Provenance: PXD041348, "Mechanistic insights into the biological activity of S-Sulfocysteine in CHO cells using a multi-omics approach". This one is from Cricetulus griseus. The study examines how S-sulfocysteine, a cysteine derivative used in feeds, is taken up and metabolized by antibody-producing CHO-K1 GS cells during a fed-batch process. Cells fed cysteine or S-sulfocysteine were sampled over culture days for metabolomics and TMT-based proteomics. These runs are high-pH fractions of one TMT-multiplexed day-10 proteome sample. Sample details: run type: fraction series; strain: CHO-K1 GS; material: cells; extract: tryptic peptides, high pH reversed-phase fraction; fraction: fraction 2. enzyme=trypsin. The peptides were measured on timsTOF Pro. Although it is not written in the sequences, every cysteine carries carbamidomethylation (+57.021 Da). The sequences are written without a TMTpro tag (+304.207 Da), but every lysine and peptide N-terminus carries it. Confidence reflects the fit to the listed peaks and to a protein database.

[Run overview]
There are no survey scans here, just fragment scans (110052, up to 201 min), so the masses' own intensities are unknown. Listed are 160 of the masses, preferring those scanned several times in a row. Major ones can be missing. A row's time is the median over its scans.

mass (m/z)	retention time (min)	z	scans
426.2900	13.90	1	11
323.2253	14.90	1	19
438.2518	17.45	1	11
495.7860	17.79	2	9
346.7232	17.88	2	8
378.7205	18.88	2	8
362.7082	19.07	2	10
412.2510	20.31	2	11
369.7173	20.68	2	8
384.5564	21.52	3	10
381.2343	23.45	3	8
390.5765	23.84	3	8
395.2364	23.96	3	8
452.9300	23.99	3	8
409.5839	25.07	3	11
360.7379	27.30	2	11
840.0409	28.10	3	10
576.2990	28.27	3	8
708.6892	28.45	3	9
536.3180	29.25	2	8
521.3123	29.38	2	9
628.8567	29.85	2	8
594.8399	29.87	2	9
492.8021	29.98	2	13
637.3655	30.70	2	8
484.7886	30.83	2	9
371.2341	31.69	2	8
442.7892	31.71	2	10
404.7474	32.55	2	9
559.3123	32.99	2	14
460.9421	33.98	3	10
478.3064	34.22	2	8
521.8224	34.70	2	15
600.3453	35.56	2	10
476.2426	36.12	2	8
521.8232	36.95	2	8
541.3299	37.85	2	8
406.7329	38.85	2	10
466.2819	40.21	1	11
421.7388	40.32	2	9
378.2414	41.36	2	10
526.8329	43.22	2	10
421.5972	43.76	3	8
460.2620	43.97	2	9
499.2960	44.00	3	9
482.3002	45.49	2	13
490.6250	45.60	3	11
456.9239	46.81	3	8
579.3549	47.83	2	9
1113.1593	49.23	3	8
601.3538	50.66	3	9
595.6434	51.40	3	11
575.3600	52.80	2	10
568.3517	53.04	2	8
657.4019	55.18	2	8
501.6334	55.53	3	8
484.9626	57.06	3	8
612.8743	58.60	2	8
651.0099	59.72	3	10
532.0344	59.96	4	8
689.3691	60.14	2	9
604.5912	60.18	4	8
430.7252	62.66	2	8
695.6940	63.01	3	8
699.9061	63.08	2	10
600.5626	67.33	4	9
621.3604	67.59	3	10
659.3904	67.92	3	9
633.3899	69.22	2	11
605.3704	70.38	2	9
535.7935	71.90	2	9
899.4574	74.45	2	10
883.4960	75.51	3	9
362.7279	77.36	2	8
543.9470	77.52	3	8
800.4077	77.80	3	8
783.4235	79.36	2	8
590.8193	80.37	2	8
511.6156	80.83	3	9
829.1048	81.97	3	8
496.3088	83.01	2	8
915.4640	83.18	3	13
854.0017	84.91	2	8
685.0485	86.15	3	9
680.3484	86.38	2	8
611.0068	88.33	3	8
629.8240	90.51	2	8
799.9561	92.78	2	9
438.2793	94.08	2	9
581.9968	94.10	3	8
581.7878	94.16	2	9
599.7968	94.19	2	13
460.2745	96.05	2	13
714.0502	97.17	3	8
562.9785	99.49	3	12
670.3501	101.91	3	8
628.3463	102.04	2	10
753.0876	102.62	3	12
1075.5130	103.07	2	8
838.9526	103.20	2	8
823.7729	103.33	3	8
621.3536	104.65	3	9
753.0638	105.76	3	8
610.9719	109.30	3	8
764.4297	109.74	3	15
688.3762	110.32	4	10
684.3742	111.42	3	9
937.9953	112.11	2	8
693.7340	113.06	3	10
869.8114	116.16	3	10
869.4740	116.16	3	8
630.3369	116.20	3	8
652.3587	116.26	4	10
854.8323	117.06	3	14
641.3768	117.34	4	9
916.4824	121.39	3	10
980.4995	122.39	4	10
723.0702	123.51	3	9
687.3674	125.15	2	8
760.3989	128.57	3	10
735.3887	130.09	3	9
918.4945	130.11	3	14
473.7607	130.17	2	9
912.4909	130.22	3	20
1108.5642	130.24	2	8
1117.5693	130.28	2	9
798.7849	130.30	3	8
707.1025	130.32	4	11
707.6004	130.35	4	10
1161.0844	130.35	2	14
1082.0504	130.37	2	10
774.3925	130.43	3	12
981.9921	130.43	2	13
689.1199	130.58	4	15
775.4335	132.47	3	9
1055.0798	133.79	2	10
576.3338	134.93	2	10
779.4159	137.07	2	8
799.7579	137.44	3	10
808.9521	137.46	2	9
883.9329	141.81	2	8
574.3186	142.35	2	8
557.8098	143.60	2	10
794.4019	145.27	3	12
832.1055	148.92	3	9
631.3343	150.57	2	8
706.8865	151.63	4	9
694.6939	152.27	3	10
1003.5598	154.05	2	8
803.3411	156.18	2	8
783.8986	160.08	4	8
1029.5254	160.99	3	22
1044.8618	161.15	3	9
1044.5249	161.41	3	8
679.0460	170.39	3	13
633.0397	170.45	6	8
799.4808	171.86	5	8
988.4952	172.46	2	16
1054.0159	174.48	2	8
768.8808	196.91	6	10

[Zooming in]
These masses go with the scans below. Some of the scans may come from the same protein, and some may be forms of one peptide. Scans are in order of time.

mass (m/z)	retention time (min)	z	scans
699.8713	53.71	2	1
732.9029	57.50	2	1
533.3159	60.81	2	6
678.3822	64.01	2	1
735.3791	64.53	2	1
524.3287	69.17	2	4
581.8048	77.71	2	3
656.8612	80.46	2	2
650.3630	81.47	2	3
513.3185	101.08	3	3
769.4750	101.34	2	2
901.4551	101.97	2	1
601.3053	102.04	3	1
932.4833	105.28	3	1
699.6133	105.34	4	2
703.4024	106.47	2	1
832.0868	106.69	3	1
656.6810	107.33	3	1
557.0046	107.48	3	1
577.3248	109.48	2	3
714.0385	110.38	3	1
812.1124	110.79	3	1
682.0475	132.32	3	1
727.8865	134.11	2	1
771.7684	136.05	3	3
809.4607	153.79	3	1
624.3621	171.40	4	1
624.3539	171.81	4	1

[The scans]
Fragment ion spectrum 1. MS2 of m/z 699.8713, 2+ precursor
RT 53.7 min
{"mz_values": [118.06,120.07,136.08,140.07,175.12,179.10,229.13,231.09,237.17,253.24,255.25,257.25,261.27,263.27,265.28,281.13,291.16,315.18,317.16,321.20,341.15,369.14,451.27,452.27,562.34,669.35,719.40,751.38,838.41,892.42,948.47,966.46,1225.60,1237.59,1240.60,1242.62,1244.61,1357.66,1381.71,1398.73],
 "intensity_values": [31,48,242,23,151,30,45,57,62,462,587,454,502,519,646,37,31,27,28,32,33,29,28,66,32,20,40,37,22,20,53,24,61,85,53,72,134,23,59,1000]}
Shortlist:
1. QQSANDYIR: probable
From: CKLF-like MARVEL transmembrane domain containing 4 (Cmtm4, A0A8C2N5E4)
What each peak is: 175.12 = y1 +R, 451.27 = y3 +YI, 751.38 = y6 +AND, 838.41 = y7 +S, 966.46 = y8 +Q, 719.40 = b4, 948.47 = b6 +ND, 1398.73 = parent, 136.08 = immonium Y

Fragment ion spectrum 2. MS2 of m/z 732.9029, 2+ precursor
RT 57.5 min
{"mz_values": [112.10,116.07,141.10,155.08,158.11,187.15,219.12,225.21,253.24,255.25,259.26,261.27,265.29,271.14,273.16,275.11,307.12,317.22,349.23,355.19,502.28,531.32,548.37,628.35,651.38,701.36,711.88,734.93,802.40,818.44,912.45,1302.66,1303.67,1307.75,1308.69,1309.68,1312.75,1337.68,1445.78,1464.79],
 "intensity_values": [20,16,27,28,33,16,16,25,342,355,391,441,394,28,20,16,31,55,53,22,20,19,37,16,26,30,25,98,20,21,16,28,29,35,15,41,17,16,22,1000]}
Shortlist:
1. TLSGPEQSSVR: possible
From: Golgi-specific brefeldin A-resistance guanine nucleotide exchange factor 1 (GBF1, Q9R1D7), if the peptide is right
What each peak is: 802.40 = y7, 1464.79 = parent

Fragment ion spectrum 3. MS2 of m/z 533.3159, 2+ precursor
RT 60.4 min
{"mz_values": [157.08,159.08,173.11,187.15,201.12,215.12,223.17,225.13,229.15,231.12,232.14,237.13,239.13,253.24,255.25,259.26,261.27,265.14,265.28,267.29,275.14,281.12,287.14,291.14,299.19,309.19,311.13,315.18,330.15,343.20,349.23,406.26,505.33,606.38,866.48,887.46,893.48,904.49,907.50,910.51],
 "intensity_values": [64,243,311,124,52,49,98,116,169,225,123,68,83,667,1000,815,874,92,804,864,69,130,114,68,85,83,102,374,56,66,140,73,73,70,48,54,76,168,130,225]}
Shortlist:
1. TVTLDGR: possible
From: Flavin reductase (NADPH) (Blvrb, A0A9J7JXS9), if the peptide is right
What each peak is: 232.14 = y2 +GR, 406.26 = b1 +T, 505.33 = b2 +V, 606.38 = b3 +T

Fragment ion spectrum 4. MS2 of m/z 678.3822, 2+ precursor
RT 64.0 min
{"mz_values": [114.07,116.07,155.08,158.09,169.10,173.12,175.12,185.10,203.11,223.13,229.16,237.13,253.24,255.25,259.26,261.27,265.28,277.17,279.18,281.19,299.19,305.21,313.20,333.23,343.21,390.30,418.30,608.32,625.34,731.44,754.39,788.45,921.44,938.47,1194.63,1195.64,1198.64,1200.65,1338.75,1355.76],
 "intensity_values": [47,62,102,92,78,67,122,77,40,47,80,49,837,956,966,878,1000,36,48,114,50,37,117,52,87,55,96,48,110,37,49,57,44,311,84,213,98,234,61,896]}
Shortlist:
1. LPSEGPQPAR: probable
From: Flavin reductase (NADPH) (Blvrb, A0A9J7JXS9)
What each peak is: 175.12 = y1 +R, 343.21 = y3 +PA, 625.34 = y6 +GPQ, 754.39 = y7 +E, 938.47 = y9 +PS, 418.30 = b1 +L, 788.45 = b5, 158.09 = y1-NH3, 608.32 = y6-NH3, 921.44 = y9-NH3, 390.30 = a1, 1355.76 = parent, 305.21 = intact tag

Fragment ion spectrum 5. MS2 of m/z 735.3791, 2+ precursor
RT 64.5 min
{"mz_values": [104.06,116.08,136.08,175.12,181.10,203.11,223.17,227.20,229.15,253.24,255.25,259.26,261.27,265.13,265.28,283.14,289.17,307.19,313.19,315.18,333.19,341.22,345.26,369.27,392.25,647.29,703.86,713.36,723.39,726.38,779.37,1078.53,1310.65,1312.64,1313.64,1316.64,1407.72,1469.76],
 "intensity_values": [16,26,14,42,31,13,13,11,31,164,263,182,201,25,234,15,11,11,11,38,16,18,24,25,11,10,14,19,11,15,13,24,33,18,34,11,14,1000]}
Shortlist:
1. SPTTVMSEGTR: likely
From: Flavin reductase (NADPH) (Blvrb, A0A9J7JXS9), if the peptide is right
What each peak is: 175.12 = y1 +R, 333.19 = y3 +GT, 779.37 = y7, 1078.53 = y10 +PTT, 392.25 = b1 +S, 315.18 = y3-H2O, 726.38 = parent-H2O++, 1469.76 = parent, 104.06 = immonium M

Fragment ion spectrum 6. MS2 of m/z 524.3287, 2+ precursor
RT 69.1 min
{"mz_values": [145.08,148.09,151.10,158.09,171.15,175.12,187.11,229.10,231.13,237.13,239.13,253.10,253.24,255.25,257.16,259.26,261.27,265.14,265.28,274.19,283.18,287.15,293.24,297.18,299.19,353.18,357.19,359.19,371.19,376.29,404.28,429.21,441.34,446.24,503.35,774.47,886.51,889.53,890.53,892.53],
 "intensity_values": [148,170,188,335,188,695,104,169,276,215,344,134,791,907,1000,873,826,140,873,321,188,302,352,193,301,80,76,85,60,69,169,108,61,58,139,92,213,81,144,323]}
Shortlist:
1. VVVGDVR: confident
From: Flavin reductase (NADPH) (Blvrb, A0A9J7JXS9)
What each peak is: 175.12 = y1 +R, 274.19 = y2 +V, 446.24 = y4 +GD, 404.28 = b1 +V, 503.35 = b2 +V, 774.47 = b5 +VGD, 158.09 = y1-NH3, 257.16 = y2-NH3, 429.21 = y4-NH3, 376.29 = a1, 371.19 = internal VVGD

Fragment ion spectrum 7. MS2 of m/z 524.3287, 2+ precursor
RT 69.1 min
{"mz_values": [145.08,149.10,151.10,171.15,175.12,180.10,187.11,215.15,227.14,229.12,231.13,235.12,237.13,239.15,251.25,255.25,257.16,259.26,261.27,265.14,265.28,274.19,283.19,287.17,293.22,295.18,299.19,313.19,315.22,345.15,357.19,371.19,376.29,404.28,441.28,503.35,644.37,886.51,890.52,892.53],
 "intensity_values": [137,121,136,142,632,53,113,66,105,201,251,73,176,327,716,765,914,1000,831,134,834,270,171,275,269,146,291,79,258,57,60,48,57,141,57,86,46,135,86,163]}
The same precursor as scan 6 and at about the same time. Recurring here: scan 6's b1, b2, y1 and y2.
Shortlist:
1. VVVGDVR: probable
From: Flavin reductase (NADPH) (Blvrb, A0A9J7JXS9)
What each peak is: 175.12 = y1 +R, 274.19 = y2 +V, 644.37 = y6, 404.28 = b1 +V, 503.35 = b2 +V, 257.16 = y2-NH3, 376.29 = a1, 371.19 = internal VVGD

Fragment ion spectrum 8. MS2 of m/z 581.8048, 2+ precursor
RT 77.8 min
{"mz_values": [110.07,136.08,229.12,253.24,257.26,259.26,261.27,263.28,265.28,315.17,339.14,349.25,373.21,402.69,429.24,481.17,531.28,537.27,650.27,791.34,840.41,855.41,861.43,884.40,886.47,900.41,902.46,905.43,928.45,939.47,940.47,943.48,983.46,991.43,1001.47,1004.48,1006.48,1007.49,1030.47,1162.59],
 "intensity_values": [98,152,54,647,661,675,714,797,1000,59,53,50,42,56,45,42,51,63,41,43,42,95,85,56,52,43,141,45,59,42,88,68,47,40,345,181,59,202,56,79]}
Shortlist: unknown

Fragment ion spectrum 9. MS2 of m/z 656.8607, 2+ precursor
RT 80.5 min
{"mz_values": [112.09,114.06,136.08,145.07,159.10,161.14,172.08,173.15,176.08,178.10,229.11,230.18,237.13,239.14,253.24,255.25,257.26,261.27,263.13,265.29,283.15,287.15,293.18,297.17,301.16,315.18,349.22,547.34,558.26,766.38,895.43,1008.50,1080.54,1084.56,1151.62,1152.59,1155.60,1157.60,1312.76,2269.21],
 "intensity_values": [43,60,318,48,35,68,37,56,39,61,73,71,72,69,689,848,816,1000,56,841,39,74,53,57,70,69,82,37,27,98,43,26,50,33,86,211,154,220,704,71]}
Shortlist:
1. LELYSNNR: probable
From: Transmembrane 9 superfamily member (Tm9sf4, A0A9J7G615)
What each peak is: 766.38 = y6, 895.43 = y7 +E, 547.34 = b2 +LE, 112.09 = immonium R-NH3, 136.08 = immonium Y

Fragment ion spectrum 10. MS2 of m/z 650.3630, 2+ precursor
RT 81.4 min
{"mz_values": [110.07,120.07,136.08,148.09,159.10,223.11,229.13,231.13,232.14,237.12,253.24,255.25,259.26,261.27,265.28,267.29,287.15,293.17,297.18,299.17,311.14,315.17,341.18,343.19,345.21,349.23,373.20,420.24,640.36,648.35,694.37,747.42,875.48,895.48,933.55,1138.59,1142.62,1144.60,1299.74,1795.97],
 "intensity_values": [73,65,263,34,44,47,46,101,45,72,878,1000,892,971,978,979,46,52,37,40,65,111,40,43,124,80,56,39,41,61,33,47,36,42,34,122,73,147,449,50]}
Shortlist: no reliable match

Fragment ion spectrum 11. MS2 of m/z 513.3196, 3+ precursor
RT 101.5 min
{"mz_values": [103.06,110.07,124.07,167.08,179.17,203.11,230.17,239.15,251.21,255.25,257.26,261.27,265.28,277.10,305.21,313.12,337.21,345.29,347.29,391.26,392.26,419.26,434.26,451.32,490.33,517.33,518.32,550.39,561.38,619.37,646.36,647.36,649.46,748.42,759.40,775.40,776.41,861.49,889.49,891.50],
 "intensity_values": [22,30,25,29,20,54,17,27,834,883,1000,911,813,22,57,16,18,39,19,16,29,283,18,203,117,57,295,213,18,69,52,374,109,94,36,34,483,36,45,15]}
Shortlist:
1. NVEEIVVK: confident
From: HEAT repeat-containing protein 1 (Heatr1, A0A8C2MP98)
What each peak is: 451.32 = y1 +K, 550.39 = y2 +V, 649.46 = y3 +V, 419.26 = b1 +N, 518.32 = b2 +V, 647.36 = b3 +E, 776.41 = b4 +E, 889.49 = b5 +I, 391.26 = a1, 490.33 = a2, 619.37 = a3, 861.49 = a5, 305.21 = intact tag

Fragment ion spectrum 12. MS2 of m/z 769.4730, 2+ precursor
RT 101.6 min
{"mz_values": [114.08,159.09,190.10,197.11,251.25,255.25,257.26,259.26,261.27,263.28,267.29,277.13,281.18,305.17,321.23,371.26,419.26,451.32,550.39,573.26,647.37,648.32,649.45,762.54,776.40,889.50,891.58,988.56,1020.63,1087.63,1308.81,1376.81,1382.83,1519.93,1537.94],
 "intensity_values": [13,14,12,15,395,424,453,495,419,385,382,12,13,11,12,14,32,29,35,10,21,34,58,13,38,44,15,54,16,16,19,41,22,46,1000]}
Same neutral mass as scan 11, at another charge and at about the same time. Recurring here: scan 11's b1, b3, b4, b5, y1, y2 and y3.
Shortlist:
1. NVEEIVVK: probable
From: HEAT repeat-containing protein 1 (Heatr1, A0A8C2MP98)
What each peak is: 451.32 = y1 +K, 550.39 = y2 +V, 649.45 = y3 +V, 762.54 = y4 +I, 891.58 = y5 +E, 1020.63 = y6 +E, 419.26 = b1 +N, 647.37 = b3 +VE, 776.40 = b4 +E, 889.50 = b5 +I, 988.56 = b6 +V, 1087.63 = b7 +V, 1537.94 = parent

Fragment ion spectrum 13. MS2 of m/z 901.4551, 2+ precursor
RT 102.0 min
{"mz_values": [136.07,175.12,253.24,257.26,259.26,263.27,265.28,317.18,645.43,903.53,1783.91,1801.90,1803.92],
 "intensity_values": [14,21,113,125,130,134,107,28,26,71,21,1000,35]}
Shortlist:
1. AASIYSSWAEEQR: possible
From: Golgi-specific brefeldin A-resistance guanine nucleotide exchange factor 1 (GBF1, Q9R1D7), if the peptide is right
What each peak is: 1801.90 = parent, 136.07 = immonium Y

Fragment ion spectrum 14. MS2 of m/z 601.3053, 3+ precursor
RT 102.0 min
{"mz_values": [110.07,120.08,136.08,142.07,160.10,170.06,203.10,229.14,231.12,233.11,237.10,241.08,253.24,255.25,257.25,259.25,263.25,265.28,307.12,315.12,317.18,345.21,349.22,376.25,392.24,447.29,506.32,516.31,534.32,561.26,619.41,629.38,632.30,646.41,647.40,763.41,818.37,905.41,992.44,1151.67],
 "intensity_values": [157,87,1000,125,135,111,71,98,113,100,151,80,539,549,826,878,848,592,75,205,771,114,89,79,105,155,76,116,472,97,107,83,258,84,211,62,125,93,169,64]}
Shortlist:
1. AASIYSSWAEEQR: confident
From: Golgi-specific brefeldin A-resistance guanine nucleotide exchange factor 1 (GBF1, Q9R1D7)
What each peak is: 561.26 = y4, 632.30 = y5 +A, 818.37 = y6 +W, 905.41 = y7 +S, 992.44 = y8 +S, 376.25 = b1 +A, 447.29 = b2 +A, 534.32 = b3 +S, 647.40 = b4 +I, 516.31 = b3-H2O, 506.32 = a3, 619.41 = a4, 136.08 = immonium Y

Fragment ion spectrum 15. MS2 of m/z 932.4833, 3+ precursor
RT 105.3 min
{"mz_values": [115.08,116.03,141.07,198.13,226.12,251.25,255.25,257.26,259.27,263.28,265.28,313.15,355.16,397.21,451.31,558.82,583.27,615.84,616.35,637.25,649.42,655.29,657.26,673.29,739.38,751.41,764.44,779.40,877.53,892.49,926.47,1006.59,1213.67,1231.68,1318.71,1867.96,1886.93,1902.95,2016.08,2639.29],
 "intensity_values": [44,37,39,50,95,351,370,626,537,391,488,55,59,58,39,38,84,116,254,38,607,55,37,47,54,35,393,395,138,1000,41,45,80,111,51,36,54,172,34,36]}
Shortlist:
1. NSCILPEGTNSSPQEIDPTK: probable
From: Transmembrane 9 superfamily member (Tm9sf4, A0A9J7G615)
What each peak is: 649.42 = y3 +PTK, 764.44 = y4 +D, 877.53 = y5 +I, 1231.68 = y8 +PQE, 616.35 = y8++, 1318.71 = y9 +S, 779.40 = b4, 892.49 = b5 +L, 558.82 = y7-H2O++, 1213.67 = y8-H2O, 1886.93 = y15-NH3, 751.41 = a4, 926.47 = parent-H2O+++, 226.12 = internal PQ, 313.15 = internal SPQ, 583.27 = internal PQEID

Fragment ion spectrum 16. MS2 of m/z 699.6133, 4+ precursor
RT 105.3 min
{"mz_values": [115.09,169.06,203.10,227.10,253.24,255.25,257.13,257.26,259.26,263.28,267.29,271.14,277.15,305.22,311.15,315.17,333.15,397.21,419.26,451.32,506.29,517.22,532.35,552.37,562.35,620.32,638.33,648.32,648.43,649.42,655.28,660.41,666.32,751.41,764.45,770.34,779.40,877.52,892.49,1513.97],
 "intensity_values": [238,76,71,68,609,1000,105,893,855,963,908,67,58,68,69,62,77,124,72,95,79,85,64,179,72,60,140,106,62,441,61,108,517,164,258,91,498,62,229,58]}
Same neutral mass as scan 15, at another charge and at about the same time. Shared peaks include scan 15's b4, b5, y3, y4 and y5.
Shortlist:
1. NSCILPEGTNSSPQEIDPTK: confident
From: Transmembrane 9 superfamily member (Tm9sf4, A0A9J7G615)
What each peak is: 451.32 = y1 +K, 552.37 = y2 +T, 649.42 = y3 +P, 764.45 = y4 +D, 877.52 = y5 +I, 506.29 = b2 +NS, 666.32 = b3 +C, 779.40 = b4 +I, 892.49 = b5 +L, 638.33 = a3, 751.41 = a4, 397.21 = internal LPEG, 305.22 = intact tag

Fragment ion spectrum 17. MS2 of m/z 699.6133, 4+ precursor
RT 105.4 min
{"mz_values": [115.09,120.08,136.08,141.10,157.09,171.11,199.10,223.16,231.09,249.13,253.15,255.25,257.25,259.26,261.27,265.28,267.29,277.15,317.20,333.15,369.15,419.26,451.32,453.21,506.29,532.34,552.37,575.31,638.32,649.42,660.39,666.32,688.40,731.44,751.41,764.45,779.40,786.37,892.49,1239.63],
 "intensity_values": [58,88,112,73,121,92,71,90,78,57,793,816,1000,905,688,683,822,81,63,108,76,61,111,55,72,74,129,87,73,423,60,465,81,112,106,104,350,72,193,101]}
The same precursor as scan 16 and at about the same time. The peaks in common include that scan's b2, b3, b4, b5, y1, y2, y3 and y4.
Shortlist:
1. NSCILPEGTNSSPQEIDPTK: probable
From: Transmembrane 9 superfamily member (Tm9sf4, A0A9J7G615)
What each peak is: 451.32 = y1 +K, 552.37 = y2 +T, 649.42 = y3 +P, 764.45 = y4 +D, 419.26 = b1 +N, 506.29 = b2 +S, 666.32 = b3 +C, 779.40 = b4 +I, 892.49 = b5 +L, 638.32 = a3, 751.41 = a4

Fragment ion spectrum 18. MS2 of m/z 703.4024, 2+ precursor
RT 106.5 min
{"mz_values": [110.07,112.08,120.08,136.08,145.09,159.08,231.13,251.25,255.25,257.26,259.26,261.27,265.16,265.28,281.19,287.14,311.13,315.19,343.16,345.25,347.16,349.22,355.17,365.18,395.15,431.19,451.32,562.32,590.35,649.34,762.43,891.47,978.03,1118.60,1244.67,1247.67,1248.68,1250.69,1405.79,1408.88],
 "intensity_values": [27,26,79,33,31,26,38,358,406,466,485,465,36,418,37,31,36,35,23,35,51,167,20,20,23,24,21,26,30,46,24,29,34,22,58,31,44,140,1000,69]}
Shortlist:
1. EQSLENLIR: probable
From: diphthine methyl ester synthase (LOC100755934, A0A9J7J6E4)
What each peak is: 562.32 = b2 +EQ, 649.34 = b3 +S, 762.43 = b4 +L, 891.47 = b5 +E, 1118.60 = b7 +NL, 1405.79 = parent

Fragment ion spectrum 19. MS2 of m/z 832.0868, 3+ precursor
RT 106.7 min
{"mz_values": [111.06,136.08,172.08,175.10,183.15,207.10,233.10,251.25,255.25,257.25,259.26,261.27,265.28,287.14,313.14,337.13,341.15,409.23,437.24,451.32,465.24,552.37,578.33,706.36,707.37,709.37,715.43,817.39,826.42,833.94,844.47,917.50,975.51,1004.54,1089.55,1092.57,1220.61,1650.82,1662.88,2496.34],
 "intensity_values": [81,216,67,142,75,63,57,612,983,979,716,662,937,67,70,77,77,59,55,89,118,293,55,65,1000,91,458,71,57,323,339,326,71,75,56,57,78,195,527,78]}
Shortlist:
1. CLEPLSSEQGNMEYTK: confident
From: HEAT repeat-containing protein 1 (Heatr1, A0A8C2MP98)
What each peak is: 451.32 = y1 +K, 552.37 = y2 +T, 715.43 = y3 +Y, 844.47 = y4 +E, 975.51 = y5 +M, 1089.55 = y6 +N, 465.24 = b1 +C, 578.33 = b2 +L, 707.37 = b3 +E, 917.50 = b5 +PL, 1004.54 = b6 +S, 1220.61 = b8 +SE, 437.24 = a1, 826.42 = parent-NH3+++, 136.08 = immonium Y

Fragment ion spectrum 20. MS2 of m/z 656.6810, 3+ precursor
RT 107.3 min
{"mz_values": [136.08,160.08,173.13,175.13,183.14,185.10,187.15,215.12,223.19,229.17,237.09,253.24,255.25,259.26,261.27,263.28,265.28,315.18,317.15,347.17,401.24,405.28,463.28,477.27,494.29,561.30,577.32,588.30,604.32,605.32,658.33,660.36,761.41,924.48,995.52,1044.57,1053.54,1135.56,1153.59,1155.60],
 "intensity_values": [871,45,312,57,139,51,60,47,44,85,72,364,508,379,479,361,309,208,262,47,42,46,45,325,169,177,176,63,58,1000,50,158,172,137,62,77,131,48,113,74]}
Shortlist:
1. GDQPLTGAYTVTLDGR: confident
From: Flavin reductase (NADPH) (Blvrb, A0A9J7JXS9)
What each peak is: 347.17 = y3 +DGR, 561.30 = y5 +TL, 660.36 = y6 +V, 761.41 = y7 +T, 924.48 = y8 +Y, 995.52 = y9 +A, 1153.59 = y11 +TG, 477.27 = b2 +GD, 605.32 = b3 +Q, 1044.57 = b8, 215.12 = y2-NH3, 1135.56 = y11-H2O, 588.30 = b3-NH3, 577.32 = a3, 136.08 = immonium Y

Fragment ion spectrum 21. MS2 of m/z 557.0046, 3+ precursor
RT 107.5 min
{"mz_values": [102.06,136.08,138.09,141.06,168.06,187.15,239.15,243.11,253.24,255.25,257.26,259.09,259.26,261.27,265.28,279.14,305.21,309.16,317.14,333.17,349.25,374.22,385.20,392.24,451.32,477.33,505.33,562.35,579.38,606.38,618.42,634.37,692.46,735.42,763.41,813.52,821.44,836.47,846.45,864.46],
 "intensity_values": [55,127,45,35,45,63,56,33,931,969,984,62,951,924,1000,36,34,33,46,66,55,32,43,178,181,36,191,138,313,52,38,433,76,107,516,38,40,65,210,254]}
Shortlist:
1. SIEETIIQK: confident
From: Golgi-specific brefeldin A-resistance guanine nucleotide exchange factor 1 (GBF1, Q9R1D7)
What each peak is: 451.32 = y1 +K, 579.38 = y2 +Q, 692.46 = y3 +I, 392.24 = b1 +S, 505.33 = b2 +I, 634.37 = b3 +E, 763.41 = b4 +E, 864.46 = b5 +T, 562.35 = y2-NH3, 846.45 = b5-H2O, 477.33 = a2, 606.38 = a3, 735.42 = a4, 305.21 = intact tag

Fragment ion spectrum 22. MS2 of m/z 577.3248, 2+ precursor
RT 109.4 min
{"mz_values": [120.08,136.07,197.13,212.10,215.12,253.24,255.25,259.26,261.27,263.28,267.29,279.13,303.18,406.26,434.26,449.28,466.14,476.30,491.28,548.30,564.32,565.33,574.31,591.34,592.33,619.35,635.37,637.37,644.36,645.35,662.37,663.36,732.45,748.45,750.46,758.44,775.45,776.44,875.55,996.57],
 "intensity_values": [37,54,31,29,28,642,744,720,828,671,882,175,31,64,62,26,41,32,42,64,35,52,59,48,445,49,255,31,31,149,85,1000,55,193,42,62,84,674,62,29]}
Shortlist:
1. EGTALVPY: probable
From: Golgi-specific brefeldin A-resistance guanine nucleotide exchange factor 1 (GBF1, Q9R1D7)
What each peak is: 279.13 = y2 +PY, 434.26 = b1 +E, 491.28 = b2 +G, 592.33 = b3 +T, 663.36 = b4 +A, 776.44 = b5 +L, 574.31 = b3-H2O, 645.35 = b4-H2O, 758.44 = b5-H2O, 406.26 = a1, 635.37 = a4, 748.45 = a5, 136.07 = immonium Y

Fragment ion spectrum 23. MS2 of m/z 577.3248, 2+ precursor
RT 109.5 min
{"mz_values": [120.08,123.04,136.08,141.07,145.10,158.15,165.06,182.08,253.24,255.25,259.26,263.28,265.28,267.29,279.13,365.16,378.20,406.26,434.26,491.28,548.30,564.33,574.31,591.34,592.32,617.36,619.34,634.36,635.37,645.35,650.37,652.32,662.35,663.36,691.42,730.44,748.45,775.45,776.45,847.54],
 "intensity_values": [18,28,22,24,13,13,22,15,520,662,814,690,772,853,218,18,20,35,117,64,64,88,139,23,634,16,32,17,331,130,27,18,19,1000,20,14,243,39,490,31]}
Same precursor as scan 22 and at about the same time. Shared peaks include that scan's b1, b2, b3, b4, b5 and y2.
Shortlist:
1. EGTALVPY: confident
From: Golgi-specific brefeldin A-resistance guanine nucleotide exchange factor 1 (GBF1, Q9R1D7)
What each peak is: 182.08 = y1 +Y, 279.13 = y2 +P, 378.20 = y3 +V, 434.26 = b1 +E, 491.28 = b2 +G, 592.32 = b3 +T, 663.36 = b4 +A, 776.45 = b5 +L, 574.31 = b3-H2O, 645.35 = b4-H2O, 406.26 = a1, 564.33 = a3, 635.37 = a4, 748.45 = a5, 136.08 = immonium Y

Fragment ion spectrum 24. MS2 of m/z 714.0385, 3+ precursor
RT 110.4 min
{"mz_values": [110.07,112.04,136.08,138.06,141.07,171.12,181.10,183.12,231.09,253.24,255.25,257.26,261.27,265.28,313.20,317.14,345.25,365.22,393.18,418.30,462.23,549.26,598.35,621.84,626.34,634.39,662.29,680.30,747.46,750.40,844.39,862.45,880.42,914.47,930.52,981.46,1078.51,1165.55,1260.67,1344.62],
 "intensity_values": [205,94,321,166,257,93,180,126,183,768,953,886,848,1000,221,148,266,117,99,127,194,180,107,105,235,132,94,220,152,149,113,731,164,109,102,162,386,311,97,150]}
Shortlist:
1. LGTGNDLSPTTVMSEGTR: probable
From: Flavin reductase (NADPH) (Blvrb, A0A9J7JXS9)
What each peak is: 462.23 = y4, 549.26 = y5 +S, 680.30 = y6 +M, 880.42 = y8 +TV, 981.46 = y9 +T, 1078.51 = y10 +P, 1165.55 = y11 +S, 418.30 = b1 +L, 862.45 = b6, 1260.67 = b10, 662.29 = y6-H2O

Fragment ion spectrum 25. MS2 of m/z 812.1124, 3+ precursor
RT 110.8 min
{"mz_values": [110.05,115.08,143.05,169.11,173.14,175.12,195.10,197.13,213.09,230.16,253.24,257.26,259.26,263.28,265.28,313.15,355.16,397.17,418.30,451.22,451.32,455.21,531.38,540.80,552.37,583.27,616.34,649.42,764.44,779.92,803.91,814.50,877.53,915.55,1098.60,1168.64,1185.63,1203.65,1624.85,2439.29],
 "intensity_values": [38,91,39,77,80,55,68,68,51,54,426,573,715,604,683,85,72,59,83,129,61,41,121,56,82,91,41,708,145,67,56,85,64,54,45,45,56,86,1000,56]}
Compared with scan 16, this peptide measures about 361.11 Da lighter. Recurring here: scan 16's y1, y2, y3, y4 and y5. Shifted by that mass: that scan's b4 to 418.30 (b1 here), b5 to 531.38 (b2 here).
Shortlist:
1. ILPEGTNSSPQEIDPTK: confident
From: Transmembrane 9 superfamily member (Tm9sf4, A0A9J7G615)
What each peak is: 451.32 = y1 +K, 552.37 = y2 +T, 649.42 = y3 +P, 764.44 = y4 +D, 877.53 = y5 +I, 616.34 = y8++ +PQE, 418.30 = b1 +I, 531.38 = b2 +L, 814.50 = b5 +PEG, 915.55 = b6 +T, 1203.65 = b9 +NSS, 1098.60 = b8-H2O, 1185.63 = b9-H2O, 583.27 = internal PQEID

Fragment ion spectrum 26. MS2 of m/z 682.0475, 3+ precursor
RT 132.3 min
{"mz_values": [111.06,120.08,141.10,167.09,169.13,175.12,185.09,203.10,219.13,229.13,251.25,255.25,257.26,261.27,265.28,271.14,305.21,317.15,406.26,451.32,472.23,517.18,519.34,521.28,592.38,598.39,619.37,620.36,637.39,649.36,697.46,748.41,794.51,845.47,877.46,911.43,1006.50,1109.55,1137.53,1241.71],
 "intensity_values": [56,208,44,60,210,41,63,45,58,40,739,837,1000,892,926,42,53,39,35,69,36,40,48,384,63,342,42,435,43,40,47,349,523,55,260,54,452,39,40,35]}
Shortlist:
1. SEVQEEMLPVFK: confident
From: HEAT repeat-containing protein 1 (Heatr1, A0A8C2MP98)
What each peak is: 451.32 = y1 +K, 598.39 = y2 +F, 697.46 = y3 +V, 794.51 = y4 +P, 521.28 = b2 +SE, 620.36 = b3 +V, 748.41 = b4 +Q, 877.46 = b5 +E, 1006.50 = b6 +E, 1137.53 = b7 +M, 120.08 = immonium F, 305.21 = intact tag

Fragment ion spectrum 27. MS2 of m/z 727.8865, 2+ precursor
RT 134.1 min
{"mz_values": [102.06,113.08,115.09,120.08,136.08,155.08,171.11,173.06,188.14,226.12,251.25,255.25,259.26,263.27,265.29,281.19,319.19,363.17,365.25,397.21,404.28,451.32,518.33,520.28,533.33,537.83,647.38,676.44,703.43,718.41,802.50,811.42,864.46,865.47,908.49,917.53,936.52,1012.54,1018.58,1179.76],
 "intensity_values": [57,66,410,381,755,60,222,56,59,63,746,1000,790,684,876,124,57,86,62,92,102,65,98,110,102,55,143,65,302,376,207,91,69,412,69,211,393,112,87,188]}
Shortlist:
1. LDGLVDTPTGY: likely
From: Nucleosome assembly protein 1-like 1 isoform 1 (H671_1g2981, A0A061IHW7), if the peptide is right
What each peak is: 533.33 = b2 +LD, 703.43 = b4 +GL, 802.50 = b5 +V, 917.53 = b6 +D, 1018.58 = b7 +T, 136.08 = immonium Y

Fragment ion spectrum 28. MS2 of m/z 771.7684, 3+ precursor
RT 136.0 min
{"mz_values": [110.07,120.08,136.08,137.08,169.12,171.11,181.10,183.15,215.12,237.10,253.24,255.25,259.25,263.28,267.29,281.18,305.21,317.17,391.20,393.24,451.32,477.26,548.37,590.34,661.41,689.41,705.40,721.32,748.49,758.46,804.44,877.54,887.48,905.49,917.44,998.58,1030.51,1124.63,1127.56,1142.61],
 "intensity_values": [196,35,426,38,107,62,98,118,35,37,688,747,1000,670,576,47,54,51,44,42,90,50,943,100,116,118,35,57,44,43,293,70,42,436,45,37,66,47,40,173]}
Shortlist:
1. DGLVDTPTGYIESLPK: confident
From: Nucleosome assembly protein 1-like 1 isoform 1 (H671_1g2981, A0A061IHW7)
What each peak is: 451.32 = y1 +K, 548.37 = y2 +P, 748.49 = y4 +SL, 877.54 = y5 +E, 477.26 = b2 +DG, 590.34 = b3 +L, 689.41 = b4 +V, 804.44 = b5 +D, 905.49 = b6 +T, 887.48 = b6-H2O, 1142.61 = b9-H2O, 661.41 = a4, 136.08 = immonium Y, 305.21 = intact tag

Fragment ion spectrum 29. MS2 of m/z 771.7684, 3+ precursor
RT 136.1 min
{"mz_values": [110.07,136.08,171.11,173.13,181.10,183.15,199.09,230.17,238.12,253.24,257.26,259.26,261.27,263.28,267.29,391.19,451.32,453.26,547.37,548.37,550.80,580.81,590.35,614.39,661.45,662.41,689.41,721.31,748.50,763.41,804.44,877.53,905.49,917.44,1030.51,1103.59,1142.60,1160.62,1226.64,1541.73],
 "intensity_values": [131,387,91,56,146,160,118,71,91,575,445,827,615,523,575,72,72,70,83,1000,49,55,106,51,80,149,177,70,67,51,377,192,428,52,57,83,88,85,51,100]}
Same precursor as scan 28 and at about the same time. Recurring here: that scan's b3, b4, b5, b6, y1, y2, y4 and y5.
Shortlist:
1. DGLVDTPTGYIESLPK: confident
From: Nucleosome assembly protein 1-like 1 isoform 1 (H671_1g2981, A0A061IHW7)
What each peak is: 451.32 = y1 +K, 548.37 = y2 +P, 661.45 = y3 +L, 748.50 = y4 +S, 877.53 = y5 +E, 590.35 = b3 +DGL, 689.41 = b4 +V, 804.44 = b5 +D, 905.49 = b6 +T, 1103.59 = b8 +PT, 1160.62 = b9 +G, 1142.60 = b9-H2O, 136.08 = immonium Y

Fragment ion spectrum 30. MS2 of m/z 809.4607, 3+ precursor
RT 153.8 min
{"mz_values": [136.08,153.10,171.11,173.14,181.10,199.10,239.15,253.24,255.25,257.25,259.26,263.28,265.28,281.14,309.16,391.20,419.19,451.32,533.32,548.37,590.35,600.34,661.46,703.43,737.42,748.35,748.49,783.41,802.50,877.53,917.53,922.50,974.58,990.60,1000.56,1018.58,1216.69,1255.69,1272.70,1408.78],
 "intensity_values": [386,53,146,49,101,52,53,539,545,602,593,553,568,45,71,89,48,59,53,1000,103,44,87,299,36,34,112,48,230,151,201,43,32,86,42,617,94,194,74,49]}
Compared with scan 28, this peptide measures about 113.08 Da heavier. Recurring here: that scan's y1, y2, y4 and y5. Moved by the same mass: scan 28's b2 to 590.35 (b3 here), b3 to 703.43 (b4 here), b4 to 802.50 (b5 here), b5 to 917.53 (b6 here), b6 to 1018.58 (b7 here).
Shortlist:
1. LDGLVDTPTGYIESLPK: confident
From: Nucleosome assembly protein 1-like 1 isoform 1 (H671_1g2981, A0A061IHW7)
What each peak is: 451.32 = y1 +K, 548.37 = y2 +P, 661.46 = y3 +L, 748.49 = y4 +S, 877.53 = y5 +E, 990.60 = y6 +I, 1408.78 = y10, 533.32 = b2 +LD, 590.35 = b3 +G, 703.43 = b4 +L, 802.50 = b5 +V, 917.53 = b6 +D, 1018.58 = b7 +T, 1216.69 = b9 +PT, 1000.56 = b7-H2O, 1255.69 = b10-H2O, 419.19 = internal PTGY, 136.08 = immonium Y

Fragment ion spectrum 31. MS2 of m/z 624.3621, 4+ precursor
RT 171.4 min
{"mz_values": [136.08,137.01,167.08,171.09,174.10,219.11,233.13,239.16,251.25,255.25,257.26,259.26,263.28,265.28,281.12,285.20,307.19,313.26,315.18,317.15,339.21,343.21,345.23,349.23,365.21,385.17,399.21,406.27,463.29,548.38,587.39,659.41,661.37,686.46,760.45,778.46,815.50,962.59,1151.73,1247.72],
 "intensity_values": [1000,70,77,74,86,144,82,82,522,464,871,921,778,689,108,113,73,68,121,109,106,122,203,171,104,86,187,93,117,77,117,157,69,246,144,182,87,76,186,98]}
Shortlist:
1. TGLTTLAQAVQAGYEVTVLVR: probable
From: Flavin reductase (NADPH) (Blvrb, A0A9J7JXS9)
What each peak is: 587.39 = y5, 686.46 = y6 +V, 815.50 = y7 +E, 406.27 = b1 +T, 463.29 = b2 +G, 778.46 = b5 +LTT, 962.59 = b7 +LA, 659.41 = b4-H2O, 760.45 = b5-H2O, 548.38 = a3, 1247.72 = parent++, 136.08 = immonium Y

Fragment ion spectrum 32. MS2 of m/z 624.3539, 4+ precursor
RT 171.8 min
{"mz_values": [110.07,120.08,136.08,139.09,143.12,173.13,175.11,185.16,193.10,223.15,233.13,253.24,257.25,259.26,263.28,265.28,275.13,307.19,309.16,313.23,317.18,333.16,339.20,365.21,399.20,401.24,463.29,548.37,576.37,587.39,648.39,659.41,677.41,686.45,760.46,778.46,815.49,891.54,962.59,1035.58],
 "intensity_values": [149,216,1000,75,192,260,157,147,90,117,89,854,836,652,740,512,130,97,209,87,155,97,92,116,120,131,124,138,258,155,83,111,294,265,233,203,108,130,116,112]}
Same precursor as scan 31 and at about the same time. Recurring here: that scan's b2, b5, b7, y5, y6 and y7.
Shortlist:
1. TGLTTLAQAVQAGYEVTVLVR: probable
From: Flavin reductase (NADPH) (Blvrb, A0A9J7JXS9)
What each peak is: 587.39 = y5, 686.45 = y6 +V, 815.49 = y7 +E, 1035.58 = y9 +GY, 463.29 = b2 +TG, 576.37 = b3 +L, 677.41 = b4 +T, 778.46 = b5 +T, 891.54 = b6 +L, 962.59 = b7 +A, 659.41 = b4-H2O, 760.46 = b5-H2O, 548.37 = a3, 136.08 = immonium Y

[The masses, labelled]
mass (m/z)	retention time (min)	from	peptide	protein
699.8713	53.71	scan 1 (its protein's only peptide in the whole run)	QQSANDYIR	Cmtm4 (rests on one peptide)
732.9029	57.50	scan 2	TLSGPEQSSVR (uncertain)	GBF1, if the peptide is right
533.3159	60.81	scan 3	TVTLDGR (only a guess)	Blvrb, if the peptide is right
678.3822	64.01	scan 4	LPSEGPQPAR	Blvrb
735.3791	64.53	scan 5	SPTTVMSEGTR (uncertain)	Blvrb, if the peptide is right
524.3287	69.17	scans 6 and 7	VVVGDVR	Blvrb
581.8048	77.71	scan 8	no label	-
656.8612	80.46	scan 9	LELYSNNR	Tm9sf4
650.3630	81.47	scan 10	no label	-
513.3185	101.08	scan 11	NVEEIVVK	Heatr1
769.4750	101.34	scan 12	NVEEIVVK	Heatr1
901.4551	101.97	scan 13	AASIYSSWAEEQR (uncertain)	GBF1, if the peptide is right
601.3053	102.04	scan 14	AASIYSSWAEEQR	GBF1
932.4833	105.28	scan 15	NSCILPEGTNSSPQEIDPTK	Tm9sf4
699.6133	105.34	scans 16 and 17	NSCILPEGTNSSPQEIDPTK	Tm9sf4
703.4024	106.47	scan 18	EQSLENLIR	diphthine methyl ester synthase (A0A9J7J6E4)
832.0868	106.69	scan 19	CLEPLSSEQGNMEYTK	Heatr1
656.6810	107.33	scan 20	GDQPLTGAYTVTLDGR	Blvrb
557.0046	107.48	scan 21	SIEETIIQK	GBF1
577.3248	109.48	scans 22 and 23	EGTALVPY	GBF1
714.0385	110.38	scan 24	LGTGNDLSPTTVMSEGTR	Blvrb
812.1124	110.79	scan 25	ILPEGTNSSPQEIDPTK	Tm9sf4
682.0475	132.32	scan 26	SEVQEEMLPVFK	Heatr1
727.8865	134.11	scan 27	LDGLVDTPTGY (uncertain)	Nucleosome assembly protein 1-like 1 isoform 1 (A0A061IHW7), if the peptide is right
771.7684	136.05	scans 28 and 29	DGLVDTPTGYIESLPK	Nucleosome assembly protein 1-like 1 isoform 1 (A0A061IHW7)
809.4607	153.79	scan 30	LDGLVDTPTGYIESLPK	Nucleosome assembly protein 1-like 1 isoform 1 (A0A061IHW7)
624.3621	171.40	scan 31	TGLTTLAQAVQAGYEVTVLVR	Blvrb
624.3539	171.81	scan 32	TGLTTLAQAVQAGYEVTVLVR	Blvrb

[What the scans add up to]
- Scans 4, 6, 7, 20, 24, 31 and 32: 5 peptides of Flavin reductase (NADPH) (Blvrb, A0A9J7JXS9). These scans cover residues 15-35, 40-56, 75-92 and 155-170 of its 206 residues. Scans 3 and 5 may belong here too.
- Scans 9, 15, 16, 17 and 25: 3 peptides of Transmembrane 9 superfamily member (Tm9sf4, A0A9J7G615). These scans cover residues 145-152 and 227-246 of its 644 residues.
- Scans 11, 12, 19 and 26: 3 peptides of HEAT repeat-containing protein 1 (Heatr1, A0A8C2MP98). These scans cover residues 1237-1252, 1371-1378 and 1489-1500 of its 2143 residues.
- Scans 14, 21, 22 and 23: 3 peptides of Golgi-specific brefeldin A-resistance guanine nucleotide exchange factor 1 (GBF1, Q9R1D7). These scans cover residues 390-397, 943-951 and 1509-1521 of its 1856 residues. Scans 2 and 13 may belong here too.
- Scans 28, 29 and 30: 2 peptides of Nucleosome assembly protein 1-like 1 isoform 1 (H671_1g2981, A0A061IHW7). These scans cover residues 97-113 of its 569 residues. Scan 27 may belong here too.